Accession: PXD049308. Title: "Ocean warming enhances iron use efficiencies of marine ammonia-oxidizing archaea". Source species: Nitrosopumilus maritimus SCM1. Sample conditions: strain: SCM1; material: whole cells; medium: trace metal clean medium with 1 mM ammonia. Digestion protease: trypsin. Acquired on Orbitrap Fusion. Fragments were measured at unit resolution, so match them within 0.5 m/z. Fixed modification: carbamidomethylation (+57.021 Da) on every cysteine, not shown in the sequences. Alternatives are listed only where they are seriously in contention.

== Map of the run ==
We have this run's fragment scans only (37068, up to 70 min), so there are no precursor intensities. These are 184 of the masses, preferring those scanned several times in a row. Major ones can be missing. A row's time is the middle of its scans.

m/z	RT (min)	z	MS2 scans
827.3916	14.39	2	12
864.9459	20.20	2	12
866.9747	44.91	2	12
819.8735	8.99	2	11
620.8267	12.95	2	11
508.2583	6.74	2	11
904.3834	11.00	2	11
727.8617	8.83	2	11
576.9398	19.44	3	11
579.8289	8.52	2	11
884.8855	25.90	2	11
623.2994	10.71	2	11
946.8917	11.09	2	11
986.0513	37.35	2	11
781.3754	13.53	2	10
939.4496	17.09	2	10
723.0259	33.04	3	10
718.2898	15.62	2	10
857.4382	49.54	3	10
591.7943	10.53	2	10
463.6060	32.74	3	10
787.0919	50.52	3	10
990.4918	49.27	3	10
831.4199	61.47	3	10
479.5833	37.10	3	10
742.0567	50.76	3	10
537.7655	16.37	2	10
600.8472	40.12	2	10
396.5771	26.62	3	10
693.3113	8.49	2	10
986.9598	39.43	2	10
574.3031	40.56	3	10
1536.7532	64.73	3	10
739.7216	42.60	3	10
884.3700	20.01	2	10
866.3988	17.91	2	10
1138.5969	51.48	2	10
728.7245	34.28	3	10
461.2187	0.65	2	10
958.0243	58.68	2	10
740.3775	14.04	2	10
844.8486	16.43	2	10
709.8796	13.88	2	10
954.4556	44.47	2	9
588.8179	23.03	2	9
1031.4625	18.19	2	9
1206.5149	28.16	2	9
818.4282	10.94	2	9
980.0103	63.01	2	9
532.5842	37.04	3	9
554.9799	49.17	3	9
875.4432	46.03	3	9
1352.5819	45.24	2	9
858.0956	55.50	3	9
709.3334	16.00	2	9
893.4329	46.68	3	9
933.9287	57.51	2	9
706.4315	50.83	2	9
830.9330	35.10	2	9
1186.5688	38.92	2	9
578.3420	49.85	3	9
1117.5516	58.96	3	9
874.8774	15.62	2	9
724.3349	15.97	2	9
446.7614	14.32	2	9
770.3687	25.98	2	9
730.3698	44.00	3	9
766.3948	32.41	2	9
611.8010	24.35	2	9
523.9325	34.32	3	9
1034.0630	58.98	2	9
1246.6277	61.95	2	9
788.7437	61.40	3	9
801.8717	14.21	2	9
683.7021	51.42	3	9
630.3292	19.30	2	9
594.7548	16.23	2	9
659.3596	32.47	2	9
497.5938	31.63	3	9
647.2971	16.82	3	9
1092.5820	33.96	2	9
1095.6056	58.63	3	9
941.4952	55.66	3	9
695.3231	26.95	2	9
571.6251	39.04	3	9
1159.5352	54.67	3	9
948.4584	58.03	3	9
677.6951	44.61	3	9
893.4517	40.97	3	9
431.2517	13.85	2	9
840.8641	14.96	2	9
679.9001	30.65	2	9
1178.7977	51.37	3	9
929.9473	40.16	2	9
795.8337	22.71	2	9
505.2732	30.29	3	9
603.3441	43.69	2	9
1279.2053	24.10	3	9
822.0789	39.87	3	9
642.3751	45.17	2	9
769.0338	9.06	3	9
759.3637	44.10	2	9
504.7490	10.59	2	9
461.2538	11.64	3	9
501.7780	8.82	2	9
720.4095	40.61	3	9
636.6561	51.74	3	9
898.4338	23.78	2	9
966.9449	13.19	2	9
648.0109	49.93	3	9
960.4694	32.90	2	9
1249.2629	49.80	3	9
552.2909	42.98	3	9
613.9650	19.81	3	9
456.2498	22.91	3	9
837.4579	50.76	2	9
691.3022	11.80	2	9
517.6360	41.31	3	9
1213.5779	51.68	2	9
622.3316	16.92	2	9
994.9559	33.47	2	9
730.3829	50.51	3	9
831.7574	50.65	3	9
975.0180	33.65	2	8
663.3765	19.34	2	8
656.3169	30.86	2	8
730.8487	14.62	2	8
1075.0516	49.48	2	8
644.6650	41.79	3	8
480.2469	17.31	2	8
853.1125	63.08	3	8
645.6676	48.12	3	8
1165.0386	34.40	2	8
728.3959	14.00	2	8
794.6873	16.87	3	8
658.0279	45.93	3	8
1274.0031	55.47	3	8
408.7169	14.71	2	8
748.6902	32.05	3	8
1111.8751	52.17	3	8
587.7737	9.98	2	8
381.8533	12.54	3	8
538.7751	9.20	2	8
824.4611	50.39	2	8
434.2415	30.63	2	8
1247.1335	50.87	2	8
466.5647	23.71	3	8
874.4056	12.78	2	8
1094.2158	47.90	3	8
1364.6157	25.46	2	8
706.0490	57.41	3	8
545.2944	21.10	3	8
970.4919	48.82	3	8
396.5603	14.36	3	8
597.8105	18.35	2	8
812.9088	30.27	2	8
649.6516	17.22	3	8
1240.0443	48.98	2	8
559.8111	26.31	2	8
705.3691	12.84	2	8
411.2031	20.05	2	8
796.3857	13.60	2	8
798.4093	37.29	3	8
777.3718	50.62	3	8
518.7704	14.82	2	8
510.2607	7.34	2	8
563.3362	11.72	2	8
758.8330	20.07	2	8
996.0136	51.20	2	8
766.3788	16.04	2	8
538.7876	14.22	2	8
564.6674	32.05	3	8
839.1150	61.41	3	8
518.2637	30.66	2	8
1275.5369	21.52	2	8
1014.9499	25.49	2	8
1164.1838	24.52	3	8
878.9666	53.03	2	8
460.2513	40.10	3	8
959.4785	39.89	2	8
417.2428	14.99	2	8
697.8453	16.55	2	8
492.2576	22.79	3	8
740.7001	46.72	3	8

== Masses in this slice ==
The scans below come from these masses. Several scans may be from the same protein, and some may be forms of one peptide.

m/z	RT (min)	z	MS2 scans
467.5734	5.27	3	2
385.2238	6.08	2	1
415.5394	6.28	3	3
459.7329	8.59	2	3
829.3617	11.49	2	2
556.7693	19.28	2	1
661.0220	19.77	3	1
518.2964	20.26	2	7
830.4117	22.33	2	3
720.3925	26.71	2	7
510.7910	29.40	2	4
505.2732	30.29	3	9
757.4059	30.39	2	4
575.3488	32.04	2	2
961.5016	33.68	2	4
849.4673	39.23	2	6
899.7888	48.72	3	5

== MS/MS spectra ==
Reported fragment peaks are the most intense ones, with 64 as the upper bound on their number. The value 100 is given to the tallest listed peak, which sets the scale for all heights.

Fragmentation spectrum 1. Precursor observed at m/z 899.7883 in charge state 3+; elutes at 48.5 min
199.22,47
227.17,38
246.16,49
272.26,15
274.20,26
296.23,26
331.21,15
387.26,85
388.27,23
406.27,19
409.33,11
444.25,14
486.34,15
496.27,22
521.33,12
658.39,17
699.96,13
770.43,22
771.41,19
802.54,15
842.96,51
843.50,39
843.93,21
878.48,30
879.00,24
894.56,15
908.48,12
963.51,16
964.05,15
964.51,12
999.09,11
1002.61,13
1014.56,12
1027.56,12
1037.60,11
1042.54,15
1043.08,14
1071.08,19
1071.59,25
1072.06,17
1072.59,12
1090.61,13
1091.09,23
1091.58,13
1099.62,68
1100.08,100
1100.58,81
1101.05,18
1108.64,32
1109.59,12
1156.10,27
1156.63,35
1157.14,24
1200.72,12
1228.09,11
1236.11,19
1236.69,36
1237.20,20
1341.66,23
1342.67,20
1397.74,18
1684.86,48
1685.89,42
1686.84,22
Peak labels: 199.22 a2, 227.17 b2, 387.26 b3, 388.27 b3 13C, 406.27 y4, 521.33 y5, 658.39 y6, 842.96 y15++, 878.48 y16++, 908.48 y8, 963.51 y18++, 1042.54 y20++, 1071.08 y21++, 1090.61 y10-NH3 or y22-H2O++, 1099.62 y22++, 1156.10 y23++, 1236.11 y24++, 1341.66 y12, 1342.67 y12 13C, 1684.86 y15, 1685.89 y15 13C
Candidate: IICIGGGTGLAPFVSFAQHLHDSGDK
Chance of being right: 99%
Also possible: none close
Source protein: ferredoxin--NADP(+) reductase (Nmar_0253, A9A321)

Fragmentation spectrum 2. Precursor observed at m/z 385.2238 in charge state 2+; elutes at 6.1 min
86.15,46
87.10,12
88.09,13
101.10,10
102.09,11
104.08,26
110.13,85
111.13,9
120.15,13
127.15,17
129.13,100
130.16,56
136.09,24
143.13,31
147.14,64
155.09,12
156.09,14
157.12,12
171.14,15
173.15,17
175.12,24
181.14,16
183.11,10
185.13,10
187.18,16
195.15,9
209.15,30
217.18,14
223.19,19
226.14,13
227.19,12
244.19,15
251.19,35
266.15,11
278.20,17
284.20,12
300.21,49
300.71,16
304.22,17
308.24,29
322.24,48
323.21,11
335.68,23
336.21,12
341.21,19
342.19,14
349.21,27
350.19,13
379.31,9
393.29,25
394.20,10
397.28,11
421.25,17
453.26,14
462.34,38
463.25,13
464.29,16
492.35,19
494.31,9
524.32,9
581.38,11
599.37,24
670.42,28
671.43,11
Peak labels: 86.15 imm(L/I), 104.08 imm(M), 110.13 imm(H), 129.13 y1-H2O, 143.13 a2, 147.14 y1, 171.14 b2, 278.20 y2, 300.21 y5++, 308.24 b3, 349.21 y3, 421.25 b4, 462.34 y4, 463.25 y4 13C, 492.35 b5, 599.37 y5, 670.42 y6, 671.43 y6 13C
Candidate: VAHLAMK
Chance of being right: 99%
Also possible: none close
Source protein: Phosphoenolpyruvate phosphomutase (Nmar_0160, A9A1T5)

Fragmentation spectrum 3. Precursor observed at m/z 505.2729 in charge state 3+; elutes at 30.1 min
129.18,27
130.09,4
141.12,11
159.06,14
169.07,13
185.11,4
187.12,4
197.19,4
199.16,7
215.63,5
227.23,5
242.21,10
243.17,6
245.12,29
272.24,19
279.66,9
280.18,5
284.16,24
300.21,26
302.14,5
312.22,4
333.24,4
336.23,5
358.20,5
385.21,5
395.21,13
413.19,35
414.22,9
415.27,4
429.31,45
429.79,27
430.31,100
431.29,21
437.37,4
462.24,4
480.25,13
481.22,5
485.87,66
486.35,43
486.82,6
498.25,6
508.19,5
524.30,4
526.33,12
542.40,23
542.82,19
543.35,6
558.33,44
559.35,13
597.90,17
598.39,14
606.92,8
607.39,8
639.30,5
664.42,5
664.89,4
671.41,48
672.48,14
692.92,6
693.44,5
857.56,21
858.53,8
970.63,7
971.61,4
Peak labels: 169.07 b2-H2O, 187.12 b2, 215.63 y4++, 279.66 y5++, 284.16 b3-H2O, 302.14 b3, 333.24 y3, 336.23 y6++, 429.31 y7++, 430.31 y4, 431.29 y4 13C, 485.87 y8++, 526.33 b5-H2O, 542.40 y9++, 558.33 y5, 559.35 y5 13C, 597.90 y10-H2O++, 606.92 y10++, 639.30 b6-H2O, 664.42 y11++, 671.41 y6, 672.48 y6 13C, 692.92 y12++, 857.56 y7, 858.53 y7 13C, 970.63 y8, 971.61 y8 13C
Candidate: EGDEILWLKPTGR
Chance of being right: 99%
Also possible: none close
Source protein: ferredoxin--NADP(+) reductase (Nmar_0253, A9A321)

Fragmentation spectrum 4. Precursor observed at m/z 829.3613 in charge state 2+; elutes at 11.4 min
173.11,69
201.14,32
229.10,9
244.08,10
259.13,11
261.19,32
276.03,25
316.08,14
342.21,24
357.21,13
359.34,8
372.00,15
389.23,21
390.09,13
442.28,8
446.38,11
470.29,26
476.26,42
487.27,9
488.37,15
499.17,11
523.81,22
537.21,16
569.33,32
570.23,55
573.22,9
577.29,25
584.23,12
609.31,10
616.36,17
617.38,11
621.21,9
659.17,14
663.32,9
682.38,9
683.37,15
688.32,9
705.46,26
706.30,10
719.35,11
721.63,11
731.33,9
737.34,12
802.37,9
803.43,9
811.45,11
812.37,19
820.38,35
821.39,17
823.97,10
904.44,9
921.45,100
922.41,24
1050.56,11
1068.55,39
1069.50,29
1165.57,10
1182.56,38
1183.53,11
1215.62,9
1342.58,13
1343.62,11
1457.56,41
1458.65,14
Peak labels: 173.11 a2, 201.14 b2, 261.19 y2, 316.08 b3, 389.23 y3, 476.26 y4, 573.22 b5-NH3, 577.29 y5, 688.32 y6-NH3, 705.46 y6, 706.30 y6 13C, 719.35 b6-H2O, 737.34 b6, 802.37 y7-H2O, 904.44 y8-NH3, 921.45 y8, 922.41 y8 13C, 1068.55 y9, 1069.50 y9 13C, 1165.57 y10-NH3, 1182.56 y10, 1183.53 y10 13C, 1342.58 y11, 1343.62 y11 13C, 1457.56 y12, 1458.65 y12 13C
Candidate: SIDCNFTDQTSQNK
Chance of being right: 99%
Also possible: none close
Source protein: Uncharacterized protein (Nmar_0704, A9A4B1)

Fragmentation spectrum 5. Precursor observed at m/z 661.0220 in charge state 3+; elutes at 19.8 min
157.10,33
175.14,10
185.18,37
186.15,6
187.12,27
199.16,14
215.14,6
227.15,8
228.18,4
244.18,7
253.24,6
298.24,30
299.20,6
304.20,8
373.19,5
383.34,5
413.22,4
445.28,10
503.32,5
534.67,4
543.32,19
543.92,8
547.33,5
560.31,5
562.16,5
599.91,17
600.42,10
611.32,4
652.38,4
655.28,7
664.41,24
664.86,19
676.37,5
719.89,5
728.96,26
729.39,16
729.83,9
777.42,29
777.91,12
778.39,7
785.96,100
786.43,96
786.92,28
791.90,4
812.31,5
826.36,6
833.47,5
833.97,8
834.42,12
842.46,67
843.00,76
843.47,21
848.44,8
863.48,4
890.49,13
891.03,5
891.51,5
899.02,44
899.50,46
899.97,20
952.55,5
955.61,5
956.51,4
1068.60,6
Peak labels: 157.10 a2 or y1-H2O, 175.14 y1, 185.18 b2, 298.24 b3, 445.28 y3, 543.32 y9++ or y4-NH3, 560.31 y4, 599.91 y10++ or y15+++, 664.41 y11++, 728.96 y12++, 785.96 y13++, 842.46 y14++, 899.02 y15++, 955.61 y16++
Candidate: ALLINEELPNGEKDNRR
Chance of being right: 99%
Also possible: none close
Source protein: ferredoxin--NADP(+) reductase (Nmar_0253, A9A321)

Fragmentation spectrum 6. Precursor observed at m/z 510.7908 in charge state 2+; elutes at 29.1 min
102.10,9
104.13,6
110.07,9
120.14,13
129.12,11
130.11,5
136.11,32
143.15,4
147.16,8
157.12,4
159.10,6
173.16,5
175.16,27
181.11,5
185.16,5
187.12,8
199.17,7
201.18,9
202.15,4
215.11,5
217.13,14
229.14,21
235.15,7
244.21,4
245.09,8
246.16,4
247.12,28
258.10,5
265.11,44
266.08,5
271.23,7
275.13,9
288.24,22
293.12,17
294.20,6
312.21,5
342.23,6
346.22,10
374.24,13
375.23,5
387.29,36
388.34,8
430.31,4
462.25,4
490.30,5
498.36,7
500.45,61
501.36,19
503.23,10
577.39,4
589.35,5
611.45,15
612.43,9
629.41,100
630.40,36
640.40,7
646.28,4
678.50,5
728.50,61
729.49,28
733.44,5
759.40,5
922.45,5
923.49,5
Peak labels: 102.10 a1, 136.11 imm(Y), 157.12 y1-H2O, 175.16 y1, 265.11 a2, 271.23 y2-NH3, 275.13 b2-H2O, 288.24 y2, 293.12 b2, 374.24 b3-H2O, 387.29 y3, 388.34 y3 13C, 500.45 y4, 501.36 y4 13C, 503.23 b4-H2O, 611.45 y5-H2O, 629.41 y5, 630.40 y5 13C, 728.50 y6, 729.49 y6 13C, 733.44 b6
Candidate: EYVELVIR
Chance of being right: 99%
Also possible: none close
Source protein: ferredoxin--NADP(+) reductase (Nmar_0253, A9A321)

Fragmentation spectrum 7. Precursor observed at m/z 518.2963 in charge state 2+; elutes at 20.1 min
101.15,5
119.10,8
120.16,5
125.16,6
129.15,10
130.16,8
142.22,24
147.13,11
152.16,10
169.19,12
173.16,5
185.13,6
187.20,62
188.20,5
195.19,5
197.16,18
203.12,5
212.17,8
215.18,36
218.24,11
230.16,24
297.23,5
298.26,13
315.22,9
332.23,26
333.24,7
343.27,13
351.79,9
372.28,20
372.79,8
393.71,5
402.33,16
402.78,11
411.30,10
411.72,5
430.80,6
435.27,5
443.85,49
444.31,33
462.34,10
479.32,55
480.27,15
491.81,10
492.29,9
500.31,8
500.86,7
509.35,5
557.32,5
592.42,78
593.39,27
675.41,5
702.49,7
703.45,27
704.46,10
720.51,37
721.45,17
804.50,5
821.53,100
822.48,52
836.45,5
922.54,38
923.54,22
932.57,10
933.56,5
Peak labels: 120.16 imm(F), 129.15 y1-H2O, 147.13 y1, 187.20 a2, 197.16 b2-H2O, 215.18 b2, 218.24 y2, 298.26 b3-H2O, 315.22 y3-NH3, 332.23 y3, 402.33 y7-H2O++, 411.30 y7++, 444.31 b4, 479.32 y4, 480.27 y4 13C, 509.35 parent-H2O++, 557.32 b5, 592.42 y5, 593.39 y5 13C, 702.49 y6-H2O, 703.45 y6-NH3, 704.46 b6, 720.51 y6, 721.45 y6 13C, 804.50 y7-NH3, 821.53 y7, 822.48 y7 13C, 922.54 y8, 923.54 y8 13C
Candidate: LTTQLFNAK
Chance of being right: 99%
Also possible: none close
Source protein: ferredoxin--NADP(+) reductase (Nmar_0253, A9A321)

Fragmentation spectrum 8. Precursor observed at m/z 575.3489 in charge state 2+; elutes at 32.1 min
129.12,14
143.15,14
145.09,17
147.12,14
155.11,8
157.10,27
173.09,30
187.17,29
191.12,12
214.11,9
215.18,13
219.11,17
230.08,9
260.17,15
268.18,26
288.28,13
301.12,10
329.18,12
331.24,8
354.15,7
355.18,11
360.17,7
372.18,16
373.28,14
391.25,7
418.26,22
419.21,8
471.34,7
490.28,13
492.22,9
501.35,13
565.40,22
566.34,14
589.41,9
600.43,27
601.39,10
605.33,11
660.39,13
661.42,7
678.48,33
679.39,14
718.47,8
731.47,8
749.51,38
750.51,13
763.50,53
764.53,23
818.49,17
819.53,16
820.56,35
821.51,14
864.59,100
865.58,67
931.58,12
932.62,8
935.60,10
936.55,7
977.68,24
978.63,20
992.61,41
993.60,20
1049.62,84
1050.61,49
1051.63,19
Peak labels: 129.12 y1-H2O, 145.09 a2, 147.12 y1, 155.11 b2-H2O, 173.09 b2, 260.17 y2, 268.18 b3-H2O, 373.28 y3, 501.35 y4, 600.43 y5, 601.39 y5 13C, 763.50 y6, 764.53 y6 13C, 864.59 y7, 865.58 y7 13C, 977.68 y8
Candidate: ATITYVQLLK
Chance of being right: 99%
Also possible: none close
Source protein: ferredoxin--NADP(+) reductase (Nmar_0253, A9A321)

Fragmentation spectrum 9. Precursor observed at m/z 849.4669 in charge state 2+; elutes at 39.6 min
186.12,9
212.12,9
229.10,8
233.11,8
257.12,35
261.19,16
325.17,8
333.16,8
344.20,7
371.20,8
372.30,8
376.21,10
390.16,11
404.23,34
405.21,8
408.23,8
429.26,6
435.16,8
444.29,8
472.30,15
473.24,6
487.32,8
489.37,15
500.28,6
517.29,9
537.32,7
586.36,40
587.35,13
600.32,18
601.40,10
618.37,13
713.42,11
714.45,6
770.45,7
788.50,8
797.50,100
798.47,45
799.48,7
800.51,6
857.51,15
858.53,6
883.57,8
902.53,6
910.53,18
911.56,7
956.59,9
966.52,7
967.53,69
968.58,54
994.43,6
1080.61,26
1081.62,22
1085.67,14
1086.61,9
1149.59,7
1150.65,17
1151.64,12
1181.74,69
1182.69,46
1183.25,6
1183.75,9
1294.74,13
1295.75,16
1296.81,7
Peak labels: 186.12 y2-H2O, 229.10 a3, 257.12 b3, 261.19 y3, 372.30 y4-H2O, 376.21 a4, 390.16 y4, 404.23 b4, 405.21 b4 13C, 472.30 y5-NH3, 473.24 y5-NH3 13C, 489.37 y5, 500.28 b5-NH3, 517.29 b5, 586.36 y6, 587.35 y6 13C, 600.32 b6-H2O, 618.37 b6, 713.42 b7-H2O, 770.45 b8-H2O, 788.50 b8, 797.50 y8, 798.47 y8 13C, 883.57 b9-H2O, 910.53 y9, 911.56 y9 13C, 967.53 y10, 968.58 y10 13C, 1080.61 y11, 1081.62 y11 13C, 1181.74 y12, 1182.69 y12 13C, 1294.74 y13
Candidate: AGQFITLGLPNPVEGGK
Chance of being right: 99%
Also possible: none close
Source protein: ferredoxin--NADP(+) reductase (Nmar_0253, A9A321)

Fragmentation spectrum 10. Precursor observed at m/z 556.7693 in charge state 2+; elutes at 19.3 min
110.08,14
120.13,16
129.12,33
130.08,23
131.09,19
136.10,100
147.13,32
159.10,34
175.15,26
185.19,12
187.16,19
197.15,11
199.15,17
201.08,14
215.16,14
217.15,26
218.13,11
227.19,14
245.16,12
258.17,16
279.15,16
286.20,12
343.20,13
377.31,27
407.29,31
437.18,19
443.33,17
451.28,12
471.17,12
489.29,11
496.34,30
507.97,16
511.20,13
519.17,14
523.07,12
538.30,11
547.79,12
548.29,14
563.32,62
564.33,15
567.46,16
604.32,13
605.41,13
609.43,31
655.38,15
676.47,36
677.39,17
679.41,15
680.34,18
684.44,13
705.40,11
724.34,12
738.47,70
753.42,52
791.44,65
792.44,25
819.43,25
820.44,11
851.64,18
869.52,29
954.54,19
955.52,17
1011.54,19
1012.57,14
Peak labels: 129.12 y1-H2O, 136.10 imm(Y), 147.13 y1, 159.10 b2, 258.17 y2-H2O, 407.29 y3, 437.18 b4, 489.29 y4-NH3, 547.79 parent-H2O++, 563.32 y5, 564.33 y5 13C, 676.47 y6, 677.39 y6 13C, 791.44 y7, 792.44 y7 13C, 819.43 b8-H2O, 820.44 b8-H2O 13C, 954.54 y8, 1011.54 y9, 1012.57 y9 13C
Candidate: TGYDIGVMEK
Chance of being right: 99%
Also possible: none close
Source protein: Uncharacterized protein (Nmar_0704, A9A4B1)

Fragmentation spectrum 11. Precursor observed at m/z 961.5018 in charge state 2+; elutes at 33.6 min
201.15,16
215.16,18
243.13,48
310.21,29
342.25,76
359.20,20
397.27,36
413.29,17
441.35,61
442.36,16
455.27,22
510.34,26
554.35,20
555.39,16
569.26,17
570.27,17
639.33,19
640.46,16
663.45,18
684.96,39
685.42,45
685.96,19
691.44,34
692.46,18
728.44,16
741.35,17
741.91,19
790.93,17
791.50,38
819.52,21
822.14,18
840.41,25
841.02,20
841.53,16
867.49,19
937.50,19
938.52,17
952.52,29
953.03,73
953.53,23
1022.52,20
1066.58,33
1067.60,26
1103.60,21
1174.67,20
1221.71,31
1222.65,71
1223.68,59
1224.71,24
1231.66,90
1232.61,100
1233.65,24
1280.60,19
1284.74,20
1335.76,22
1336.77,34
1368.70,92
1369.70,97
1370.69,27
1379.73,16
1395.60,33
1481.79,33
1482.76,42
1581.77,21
Peak labels: 215.16 a2, 243.13 b2, 310.21 y2, 342.25 b3, 397.27 y3, 413.29 a4, 441.35 b4, 442.36 b4 13C, 510.34 y4, 554.35 b5, 639.33 y5, 663.45 a6, 684.96 y12++, 691.44 b6, 692.46 b6 13C, 741.35 y13++, 790.93 y14++, 819.52 b8, 840.41 y15++, 952.52 parent-H2O++, 1103.60 y9, 1174.67 y10, 1231.66 y11, 1368.70 y12, 1369.70 y12 13C, 1481.79 y13
Candidate: EIVVLHGASYVDELSYK
Chance of being right: 99%
Also possible: none close
Source protein: ferredoxin--NADP(+) reductase (Nmar_0253, A9A321)

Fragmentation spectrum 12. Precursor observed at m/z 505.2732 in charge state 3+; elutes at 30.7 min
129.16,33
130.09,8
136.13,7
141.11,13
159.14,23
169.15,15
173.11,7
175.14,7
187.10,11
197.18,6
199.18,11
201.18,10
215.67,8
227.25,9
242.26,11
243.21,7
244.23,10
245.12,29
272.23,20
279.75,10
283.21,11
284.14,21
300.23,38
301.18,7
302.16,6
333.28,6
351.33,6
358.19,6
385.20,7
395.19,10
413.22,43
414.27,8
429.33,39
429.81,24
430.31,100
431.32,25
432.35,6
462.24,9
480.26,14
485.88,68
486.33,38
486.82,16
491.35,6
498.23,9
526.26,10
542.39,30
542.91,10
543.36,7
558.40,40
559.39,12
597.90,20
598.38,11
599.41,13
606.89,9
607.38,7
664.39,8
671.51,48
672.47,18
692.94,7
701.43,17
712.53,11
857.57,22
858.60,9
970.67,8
Same precursor as scan 3. The peaks in common include that scan's y7, y7++, y8, y8++, y9++, y10++, y11++ and y12++.
Peak labels: 159.14 imm(W), 169.15 b2-H2O, 175.14 y1, 187.10 b2, 215.67 y4++, 279.75 y5++, 284.14 b3-H2O, 333.28 y3, 413.22 b4-H2O or b7-H2O++, 429.33 y7++, 430.31 y4, 431.32 y4 13C, 485.88 y8++, 526.26 b5-H2O, 542.39 y9++, 558.40 y5, 559.39 y5 13C, 597.90 y10-H2O++, 606.89 y10++, 664.39 y11++, 671.51 y6, 672.47 y6 13C, 692.94 y12++, 857.57 y7, 858.60 y7 13C, 970.67 y8
Candidate: EGDEILWLKPTGR
Chance of being right: 99%
Also possible: none close
Source protein: ferredoxin--NADP(+) reductase (Nmar_0253, A9A321)

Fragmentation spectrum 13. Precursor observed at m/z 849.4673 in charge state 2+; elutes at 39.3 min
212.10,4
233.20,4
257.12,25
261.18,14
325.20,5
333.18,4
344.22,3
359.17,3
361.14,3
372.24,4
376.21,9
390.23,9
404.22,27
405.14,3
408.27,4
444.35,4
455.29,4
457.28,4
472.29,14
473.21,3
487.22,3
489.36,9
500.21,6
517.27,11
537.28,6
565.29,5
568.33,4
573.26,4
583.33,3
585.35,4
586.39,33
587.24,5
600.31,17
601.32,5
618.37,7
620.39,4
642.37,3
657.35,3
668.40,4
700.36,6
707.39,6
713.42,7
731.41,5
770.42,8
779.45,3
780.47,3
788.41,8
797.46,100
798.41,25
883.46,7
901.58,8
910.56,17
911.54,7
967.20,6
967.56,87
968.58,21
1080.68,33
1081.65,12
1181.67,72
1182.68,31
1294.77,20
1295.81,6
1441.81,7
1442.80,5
The same precursor as scan 9 and at about the same time. Recurring here: that scan's y4, y6, y8, y9, y10, y11, y12 and y13.
Peak labels: 257.12 b3, 261.18 y3, 372.24 y4-H2O, 376.21 a4, 390.23 y4, 404.22 b4, 405.14 b4 13C, 472.29 y5-NH3, 473.21 y5-NH3 13C, 489.36 y5 or a5, 500.21 b5-NH3, 517.27 b5, 568.33 y6-H2O, 586.39 y6, 587.24 y6 13C, 600.31 b6-H2O, 618.37 b6, 700.36 y7, 713.42 b7-H2O, 731.41 b7, 770.42 b8-H2O, 779.45 y8-H2O, 780.47 y8-NH3, 788.41 b8, 797.46 y8, 798.41 y8 13C, 883.46 b9-H2O, 901.58 b9, 910.56 y9, 911.54 y9 13C, 967.56 y10, 968.58 y10 13C, 1080.68 y11, 1081.65 y11 13C, 1181.67 y12, 1182.68 y12 13C, 1294.77 y13, 1295.81 y13 13C, 1441.81 y14, 1442.80 y14 13C
Candidate: AGQFITLGLPNPVEGGK
Chance of being right: 99%
Also possible: none close
Source protein: ferredoxin--NADP(+) reductase (Nmar_0253, A9A321)

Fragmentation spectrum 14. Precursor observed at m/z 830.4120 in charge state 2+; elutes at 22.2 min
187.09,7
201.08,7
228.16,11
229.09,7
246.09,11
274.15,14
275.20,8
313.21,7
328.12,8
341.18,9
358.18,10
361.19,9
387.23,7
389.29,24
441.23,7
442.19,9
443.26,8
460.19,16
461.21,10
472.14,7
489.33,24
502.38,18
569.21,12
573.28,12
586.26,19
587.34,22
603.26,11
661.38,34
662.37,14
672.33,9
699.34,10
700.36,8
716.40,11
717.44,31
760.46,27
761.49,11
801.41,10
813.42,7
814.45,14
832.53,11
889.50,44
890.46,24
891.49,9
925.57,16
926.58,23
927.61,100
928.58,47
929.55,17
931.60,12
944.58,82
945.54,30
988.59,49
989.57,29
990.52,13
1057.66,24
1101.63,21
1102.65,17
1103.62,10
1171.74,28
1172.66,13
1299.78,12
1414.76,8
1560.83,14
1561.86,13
Peak labels: 228.16 b2-H2O, 246.09 b2, 275.20 y2, 361.19 b3, 389.29 y3, 472.14 b5-NH3, 489.33 b5, 502.38 y4, 586.26 b6-NH3, 603.26 b6, 716.40 b7, 717.44 y6, 813.42 y7-H2O, 814.45 y7-NH3, 925.57 b9-H2O, 926.58 y8-H2O, 927.61 y8-NH3, 928.58 y8-NH3 13C, 944.58 y8, 945.54 y8 13C, 1057.66 y9, 1171.74 y10, 1172.66 y10 13C, 1299.78 y12, 1414.76 y13
Candidate: MNDGANILNSQLNQK
Chance of being right: 99%
Also possible: none close
Source protein: Phosphoenolpyruvate phosphomutase (Nmar_0160, A9A1T5)

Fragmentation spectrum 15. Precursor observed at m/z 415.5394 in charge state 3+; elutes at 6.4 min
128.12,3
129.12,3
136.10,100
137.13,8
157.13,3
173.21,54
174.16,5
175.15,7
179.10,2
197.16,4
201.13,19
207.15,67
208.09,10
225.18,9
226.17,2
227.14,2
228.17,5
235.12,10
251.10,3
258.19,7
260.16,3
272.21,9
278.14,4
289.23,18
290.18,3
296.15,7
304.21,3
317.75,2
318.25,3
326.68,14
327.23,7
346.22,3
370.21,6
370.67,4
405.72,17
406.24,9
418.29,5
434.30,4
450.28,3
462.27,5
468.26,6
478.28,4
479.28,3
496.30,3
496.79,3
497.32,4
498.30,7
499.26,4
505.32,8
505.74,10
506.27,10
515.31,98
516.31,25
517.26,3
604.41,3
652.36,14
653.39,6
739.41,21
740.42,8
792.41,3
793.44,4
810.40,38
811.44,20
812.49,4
Peak labels: 136.10 imm(Y), 157.13 y1-H2O, 175.15 y1, 207.15 a2, 235.12 b2, 272.21 y2-NH3, 289.23 y2, 304.21 b3-H2O, 326.68 y5++, 370.21 y6++, 405.72 y7++, 418.29 y3, 462.27 y8++, 498.30 y4-NH3, 505.74 y9++, 506.27 b5, 515.31 y4, 516.31 y4 13C, 652.36 y5, 653.39 y5 13C, 739.41 y6, 740.42 y6 13C, 810.40 y7, 811.44 y7 13C
Candidate: AYSIASHPENR
Chance of being right: 99%
Also possible: none close
Source protein: ferredoxin--NADP(+) reductase (Nmar_0253, A9A321)

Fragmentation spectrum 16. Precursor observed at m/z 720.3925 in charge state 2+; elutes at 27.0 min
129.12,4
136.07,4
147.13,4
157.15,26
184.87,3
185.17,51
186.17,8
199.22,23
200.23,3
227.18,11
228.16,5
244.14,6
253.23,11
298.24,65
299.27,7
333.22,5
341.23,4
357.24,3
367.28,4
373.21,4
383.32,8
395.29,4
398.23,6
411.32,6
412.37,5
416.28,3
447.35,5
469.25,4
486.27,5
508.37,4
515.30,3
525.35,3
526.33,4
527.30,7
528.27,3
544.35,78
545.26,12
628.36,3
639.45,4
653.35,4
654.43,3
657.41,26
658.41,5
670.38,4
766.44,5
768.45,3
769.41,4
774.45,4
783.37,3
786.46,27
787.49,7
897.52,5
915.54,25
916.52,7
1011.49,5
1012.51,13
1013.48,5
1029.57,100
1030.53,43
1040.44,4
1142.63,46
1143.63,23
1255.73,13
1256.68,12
Against scan 5, the neutral mass is about 541.27 Da lighter. Shared peaks include scan 5's b2 and b3. Shifted by that mass, divided by the ion's charge: scan 5's y13++ to 515.30 (y9++ here), y15++ to 628.36 (y11++ here).
Peak labels: 129.12 y1-H2O, 147.13 y1, 157.15 a2, 185.17 b2, 298.24 b3, 333.22 y3, 383.32 a4, 411.32 b4, 447.35 y4, 508.37 b5-NH3, 515.30 y9++, 525.35 b5, 526.33 y5-H2O, 527.30 y5-NH3, 528.27 y5-NH3 13C, 544.35 y5, 545.26 y5 13C, 628.36 y11++, 639.45 y6-H2O, 654.43 b6, 657.41 y6, 658.41 y6 13C, 766.44 b7-NH3, 768.45 y7-H2O, 769.41 y7-NH3, 783.37 b7, 786.46 y7, 787.49 y7 13C, 897.52 y8-H2O, 915.54 y8, 916.52 y8 13C, 1011.49 y9-H2O, 1012.51 y9-NH3, 1013.48 y9-NH3 13C, 1029.57 y9, 1030.53 y9 13C, 1142.63 y10, 1143.63 y10 13C, 1255.73 y11, 1256.68 y11 13C
Candidate: ALLINEELPNGEK
Chance of being right: 99%
Also possible: none close
Source protein: ferredoxin--NADP(+) reductase (Nmar_0253, A9A321)

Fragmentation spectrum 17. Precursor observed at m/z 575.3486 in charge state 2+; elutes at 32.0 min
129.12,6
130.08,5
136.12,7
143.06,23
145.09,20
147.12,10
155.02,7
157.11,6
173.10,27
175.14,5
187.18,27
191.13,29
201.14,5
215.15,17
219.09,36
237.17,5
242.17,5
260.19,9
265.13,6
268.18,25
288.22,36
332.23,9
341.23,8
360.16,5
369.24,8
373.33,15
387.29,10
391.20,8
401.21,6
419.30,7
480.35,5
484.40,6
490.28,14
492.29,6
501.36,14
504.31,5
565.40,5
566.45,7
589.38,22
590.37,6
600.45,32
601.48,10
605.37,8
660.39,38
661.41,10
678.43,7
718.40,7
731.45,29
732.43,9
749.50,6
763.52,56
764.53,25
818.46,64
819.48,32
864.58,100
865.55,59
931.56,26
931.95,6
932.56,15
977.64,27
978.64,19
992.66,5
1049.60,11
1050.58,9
Same precursor as scan 8 and at about the same time. Shared peaks include that scan's y1, y2, y3, y4, y5, y6, y7 and y8.
Peak labels: 129.12 y1-H2O, 136.12 imm(Y), 145.09 a2, 147.12 y1, 155.02 b2-H2O, 173.10 b2, 242.17 y2-H2O, 260.19 y2, 268.18 b3-H2O, 369.24 b4-H2O, 373.33 y3, 387.29 b4, 480.35 y8-H2O++, 484.40 y4-NH3, 501.36 y4, 566.45 parent-H2O++, 600.45 y5, 601.48 y5 13C, 749.50 a7, 763.52 y6, 764.53 y6 13C, 864.58 y7, 865.55 y7 13C, 977.64 y8, 978.64 y8 13C
Candidate: ATITYVQLLK
Chance of being right: 99%
Also possible: none close
Source protein: ferredoxin--NADP(+) reductase (Nmar_0253, A9A321)

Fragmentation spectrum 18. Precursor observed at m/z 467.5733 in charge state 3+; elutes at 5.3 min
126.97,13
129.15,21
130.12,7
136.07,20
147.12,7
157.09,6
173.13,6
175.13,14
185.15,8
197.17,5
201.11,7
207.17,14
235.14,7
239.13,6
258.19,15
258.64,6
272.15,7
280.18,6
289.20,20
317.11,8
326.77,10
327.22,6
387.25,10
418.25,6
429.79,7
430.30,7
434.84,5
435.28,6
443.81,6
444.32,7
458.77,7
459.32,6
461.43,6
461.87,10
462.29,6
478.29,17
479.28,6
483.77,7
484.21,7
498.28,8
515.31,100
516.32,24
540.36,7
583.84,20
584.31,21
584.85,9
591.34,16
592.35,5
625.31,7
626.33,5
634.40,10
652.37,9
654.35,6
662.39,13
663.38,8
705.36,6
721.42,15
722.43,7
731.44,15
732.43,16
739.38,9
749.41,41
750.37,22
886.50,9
Against scan 15, this peptide measures about 156.10 Da heavier. Shared peaks include scan 15's y1, y2, y3, y4, y5, y5++, y6 and y8++. Moved by the same mass: scan 15's b5 to 662.39 (b6 here).
Peak labels: 129.15 a1, 136.07 imm(Y), 175.13 y1, 258.19 y4++, 272.15 y2-NH3, 289.20 y2, 326.77 y5++, 418.25 y3, 443.81 b8++, 461.87 parent-H2O+++, 462.29 y8++, 478.29 b4, 479.28 b4 13C, 498.28 y4-NH3, 515.31 y4, 516.32 y4 13C, 591.34 b5, 592.35 b5 13C, 634.40 y5-H2O or a6, 652.37 y5, 662.39 b6, 731.44 b7-H2O, 732.43 b7-NH3, 739.38 y6, 749.41 b7, 750.37 b7 13C, 886.50 b8
Candidate: RAYSIASHPENR
Chance of being right: 99%
Also possible: none close
Source protein: ferredoxin--NADP(+) reductase (Nmar_0253, A9A321)

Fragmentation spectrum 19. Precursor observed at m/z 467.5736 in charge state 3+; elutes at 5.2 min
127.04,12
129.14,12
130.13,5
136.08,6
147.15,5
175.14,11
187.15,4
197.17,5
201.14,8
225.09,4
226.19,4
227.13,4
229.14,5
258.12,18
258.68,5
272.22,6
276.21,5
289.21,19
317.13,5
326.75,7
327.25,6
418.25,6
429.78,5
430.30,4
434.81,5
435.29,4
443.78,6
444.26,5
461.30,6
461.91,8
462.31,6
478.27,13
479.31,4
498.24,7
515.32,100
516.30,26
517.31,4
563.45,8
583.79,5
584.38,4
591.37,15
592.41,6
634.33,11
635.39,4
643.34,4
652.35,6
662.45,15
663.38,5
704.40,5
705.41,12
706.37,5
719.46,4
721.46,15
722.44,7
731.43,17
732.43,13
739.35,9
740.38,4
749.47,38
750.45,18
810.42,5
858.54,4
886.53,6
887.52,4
The same precursor as scan 18 and at about the same time. The peaks in common include scan 18's b8++, y1, y2, y3, y4, y4++, y5 and y6.
Peak labels: 129.14 a1, 136.08 imm(Y), 175.14 y1, 258.12 y4++, 272.22 y2-NH3, 289.21 y2, 418.25 y3, 443.78 b8++, 461.30 b4-NH3, 478.27 b4, 479.31 b4 13C, 498.24 y4-NH3, 515.32 y4, 516.30 y4 13C, 591.37 b5, 592.41 b5 13C, 634.33 y5-H2O, 652.35 y5, 662.45 b6, 663.38 b6 13C, 721.46 a7 or y6-H2O, 731.43 b7-H2O, 739.35 y6, 740.38 y6 13C, 749.47 b7, 750.45 b7 13C, 810.42 y7, 886.53 b8
Candidate: RAYSIASHPENR
Chance of being right: 99%
Also possible: none close
Source protein: ferredoxin--NADP(+) reductase (Nmar_0253, A9A321)

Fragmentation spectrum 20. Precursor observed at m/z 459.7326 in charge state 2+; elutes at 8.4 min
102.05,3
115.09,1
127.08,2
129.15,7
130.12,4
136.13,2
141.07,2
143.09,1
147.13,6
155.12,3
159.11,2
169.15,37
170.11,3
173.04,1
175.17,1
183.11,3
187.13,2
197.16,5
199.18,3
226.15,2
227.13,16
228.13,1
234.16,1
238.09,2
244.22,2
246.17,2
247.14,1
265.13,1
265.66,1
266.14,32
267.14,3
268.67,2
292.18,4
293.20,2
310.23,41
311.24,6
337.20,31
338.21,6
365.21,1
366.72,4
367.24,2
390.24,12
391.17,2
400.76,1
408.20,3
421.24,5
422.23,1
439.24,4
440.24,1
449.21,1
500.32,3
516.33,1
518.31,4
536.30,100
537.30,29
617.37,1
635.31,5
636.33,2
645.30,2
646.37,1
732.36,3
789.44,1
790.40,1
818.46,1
Peak labels: 102.05 a1, 129.15 y1-H2O, 136.13 imm(Y), 147.13 y1, 169.15 b2-H2O, 266.14 b3-H2O, 268.67 y4++, 292.18 y2-H2O, 310.23 y2, 366.72 y6++, 421.24 y3-H2O, 439.24 y3, 440.24 y3 13C, 518.31 y4-H2O, 536.30 y4, 537.30 y4 13C, 635.31 y5, 636.33 y5 13C, 732.36 y6
Candidate: EGPVPEYK
Chance of being right: 99%
Also possible: none close
Source protein: ferredoxin--NADP(+) reductase (Nmar_0253, A9A321)

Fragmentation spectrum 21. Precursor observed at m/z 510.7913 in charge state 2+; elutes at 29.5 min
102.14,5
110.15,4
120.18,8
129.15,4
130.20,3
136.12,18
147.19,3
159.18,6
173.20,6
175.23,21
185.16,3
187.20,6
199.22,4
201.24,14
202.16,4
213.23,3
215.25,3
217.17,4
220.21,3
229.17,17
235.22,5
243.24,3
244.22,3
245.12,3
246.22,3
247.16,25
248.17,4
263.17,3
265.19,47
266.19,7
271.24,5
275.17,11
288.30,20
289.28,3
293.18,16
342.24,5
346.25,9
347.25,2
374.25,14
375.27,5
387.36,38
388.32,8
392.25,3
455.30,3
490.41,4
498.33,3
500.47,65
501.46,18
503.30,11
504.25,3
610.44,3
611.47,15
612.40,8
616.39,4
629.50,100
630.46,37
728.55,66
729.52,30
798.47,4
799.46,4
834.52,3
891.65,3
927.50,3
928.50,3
Same precursor as scan 6 and at about the same time. Shared peaks include that scan's b2, y1, y2, y3, y4, y5 and y6.
Peak labels: 102.14 a1, 136.12 imm(Y), 175.23 y1, 265.19 a2, 271.24 y2-NH3, 275.17 b2-H2O, 288.30 y2, 293.18 b2, 374.25 b3-H2O, 387.36 y3, 388.32 y3 13C, 392.25 b3, 500.47 y4, 501.46 y4 13C, 503.30 b4-H2O, 504.25 b4-H2O 13C, 611.47 y5-H2O, 616.39 b5-H2O, 629.50 y5, 630.46 y5 13C, 728.55 y6, 729.52 y6 13C, 891.65 y7
Candidate: EYVELVIR
Chance of being right: 99%
Also possible: none close
Source protein: ferredoxin--NADP(+) reductase (Nmar_0253, A9A321)

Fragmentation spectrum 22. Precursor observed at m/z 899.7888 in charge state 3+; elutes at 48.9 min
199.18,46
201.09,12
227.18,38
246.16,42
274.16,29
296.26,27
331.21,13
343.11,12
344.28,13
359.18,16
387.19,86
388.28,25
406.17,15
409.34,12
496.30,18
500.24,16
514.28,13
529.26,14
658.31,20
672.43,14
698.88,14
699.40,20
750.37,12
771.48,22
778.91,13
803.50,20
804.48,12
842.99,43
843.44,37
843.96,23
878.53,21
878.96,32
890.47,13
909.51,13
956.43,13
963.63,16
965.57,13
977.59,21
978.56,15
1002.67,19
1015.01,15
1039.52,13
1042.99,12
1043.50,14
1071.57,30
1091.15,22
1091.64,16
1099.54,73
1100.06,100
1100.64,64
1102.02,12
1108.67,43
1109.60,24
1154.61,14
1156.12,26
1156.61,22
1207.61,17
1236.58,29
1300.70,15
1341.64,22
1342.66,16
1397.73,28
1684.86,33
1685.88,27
Same precursor as scan 1 and at about the same time. Recurring here: scan 1's y12, y15, y15++, y16++, y18++, y20++, y22++ and y23++.
Peak labels: 199.18 a2, 227.18 b2, 359.18 a3, 387.19 b3, 388.28 b3 13C, 406.17 y4, 500.24 b4, 658.31 y6, 771.48 y7 or y23+++, 842.99 y15++, 878.53 y16++, 890.47 y8-H2O, 963.63 y18++, 1042.99 y20++, 1099.54 y22++, 1156.12 y23++, 1236.58 y11-H2O or y24++, 1341.64 y12, 1342.66 y12 13C, 1684.86 y15, 1685.88 y15 13C
Candidate: IICIGGGTGLAPFVSFAQHLHDSGDK
Chance of being right: 90%
Also possible: none close
Source protein: ferredoxin--NADP(+) reductase (Nmar_0253, A9A321)

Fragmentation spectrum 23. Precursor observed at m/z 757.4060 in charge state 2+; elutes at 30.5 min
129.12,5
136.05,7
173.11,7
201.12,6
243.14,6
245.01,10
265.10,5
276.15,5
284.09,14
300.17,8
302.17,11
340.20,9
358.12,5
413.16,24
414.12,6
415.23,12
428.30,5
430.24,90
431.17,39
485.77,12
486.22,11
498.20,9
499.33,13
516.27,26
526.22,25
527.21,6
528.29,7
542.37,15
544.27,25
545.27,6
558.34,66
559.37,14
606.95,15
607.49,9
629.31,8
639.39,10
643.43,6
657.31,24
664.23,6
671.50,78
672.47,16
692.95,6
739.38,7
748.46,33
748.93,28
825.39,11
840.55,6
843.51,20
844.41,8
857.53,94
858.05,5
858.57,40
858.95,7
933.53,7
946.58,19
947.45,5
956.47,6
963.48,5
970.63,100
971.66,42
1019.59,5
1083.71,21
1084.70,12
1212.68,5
Same neutral mass as scan 12, in a different charge state and at about the same time. Recurring here: that scan's y5, y6, y7, y8, y8++, y9++, y10++ and y12++.
Peak labels: 284.09 b3-H2O, 302.17 b3, 413.16 b4-H2O, 430.24 y4, 485.77 y8++, 516.27 a5, 526.22 b5-H2O, 542.37 y9++, 544.27 b5, 545.27 b5 13C, 558.34 y5, 559.37 y5 13C, 606.95 y10++, 629.31 a6, 639.39 b6-H2O, 657.31 b6, 671.50 y6, 672.47 y6 13C, 692.95 y12++, 748.46 parent-H2O++, 825.39 b7-H2O, 840.55 y7-NH3, 843.51 b7, 844.41 b7 13C, 857.53 y7, 956.47 b8, 970.63 y8, 971.66 y8 13C, 1083.71 y9, 1212.68 y10
Candidate: EGDEILWLKPTGR
Chance of being right: 99%
Also possible: none close
Source protein: ferredoxin--NADP(+) reductase (Nmar_0253, A9A321)

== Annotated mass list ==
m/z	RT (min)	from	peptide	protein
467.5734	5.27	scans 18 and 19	RAYSIASHPENR	ferredoxin--NADP(+) reductase (A9A321)
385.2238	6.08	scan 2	VAHLAMK	Phosphoenolpyruvate phosphomutase (A9A1T5)
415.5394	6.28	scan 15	AYSIASHPENR	ferredoxin--NADP(+) reductase (A9A321)
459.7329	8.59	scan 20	EGPVPEYK	ferredoxin--NADP(+) reductase (A9A321)
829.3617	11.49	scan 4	SIDCNFTDQTSQNK	Uncharacterized protein (A9A4B1)
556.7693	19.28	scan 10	TGYDIGVMEK	Uncharacterized protein (A9A4B1)
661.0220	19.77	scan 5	ALLINEELPNGEKDNRR	ferredoxin--NADP(+) reductase (A9A321)
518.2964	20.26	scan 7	LTTQLFNAK	ferredoxin--NADP(+) reductase (A9A321)
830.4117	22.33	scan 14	MNDGANILNSQLNQK	Phosphoenolpyruvate phosphomutase (A9A1T5)
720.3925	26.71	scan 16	ALLINEELPNGEK	ferredoxin--NADP(+) reductase (A9A321)
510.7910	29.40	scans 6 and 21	EYVELVIR	ferredoxin--NADP(+) reductase (A9A321)
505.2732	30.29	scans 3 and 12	EGDEILWLKPTGR	ferredoxin--NADP(+) reductase (A9A321)
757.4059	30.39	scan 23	EGDEILWLKPTGR	ferredoxin--NADP(+) reductase (A9A321)
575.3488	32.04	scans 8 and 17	ATITYVQLLK	ferredoxin--NADP(+) reductase (A9A321)
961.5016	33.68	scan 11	EIVVLHGASYVDELSYK	ferredoxin--NADP(+) reductase (A9A321)
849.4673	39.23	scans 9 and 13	AGQFITLGLPNPVEGGK	ferredoxin--NADP(+) reductase (A9A321)
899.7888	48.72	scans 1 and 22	IICIGGGTGLAPFVSFAQHLHDSGDK	ferredoxin--NADP(+) reductase (A9A321)

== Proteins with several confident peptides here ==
- Scans 1, 3, 5, 6, 7, 8, 9, 11, 12, 13, 15, 16, 17, 18, 19, 20, 21, 22 and 23: 12 peptides of ferredoxin--NADP(+) reductase (Nmar_0253, A9A321). These scans cover residues 7-16, 28-52, 56-75, 85-149 and 151-167 of its 281 residues.
- Scans 2 and 14: 2 peptides of Phosphoenolpyruvate phosphomutase (Nmar_0160, A9A1T5). These scans cover residues 1-15 and 241-247 of its 299 residues.
- Scans 4 and 10: 2 peptides of Uncharacterized protein (Nmar_0704, A9A4B1). These scans cover residues 195-204 and 240-253 of its 266 residues.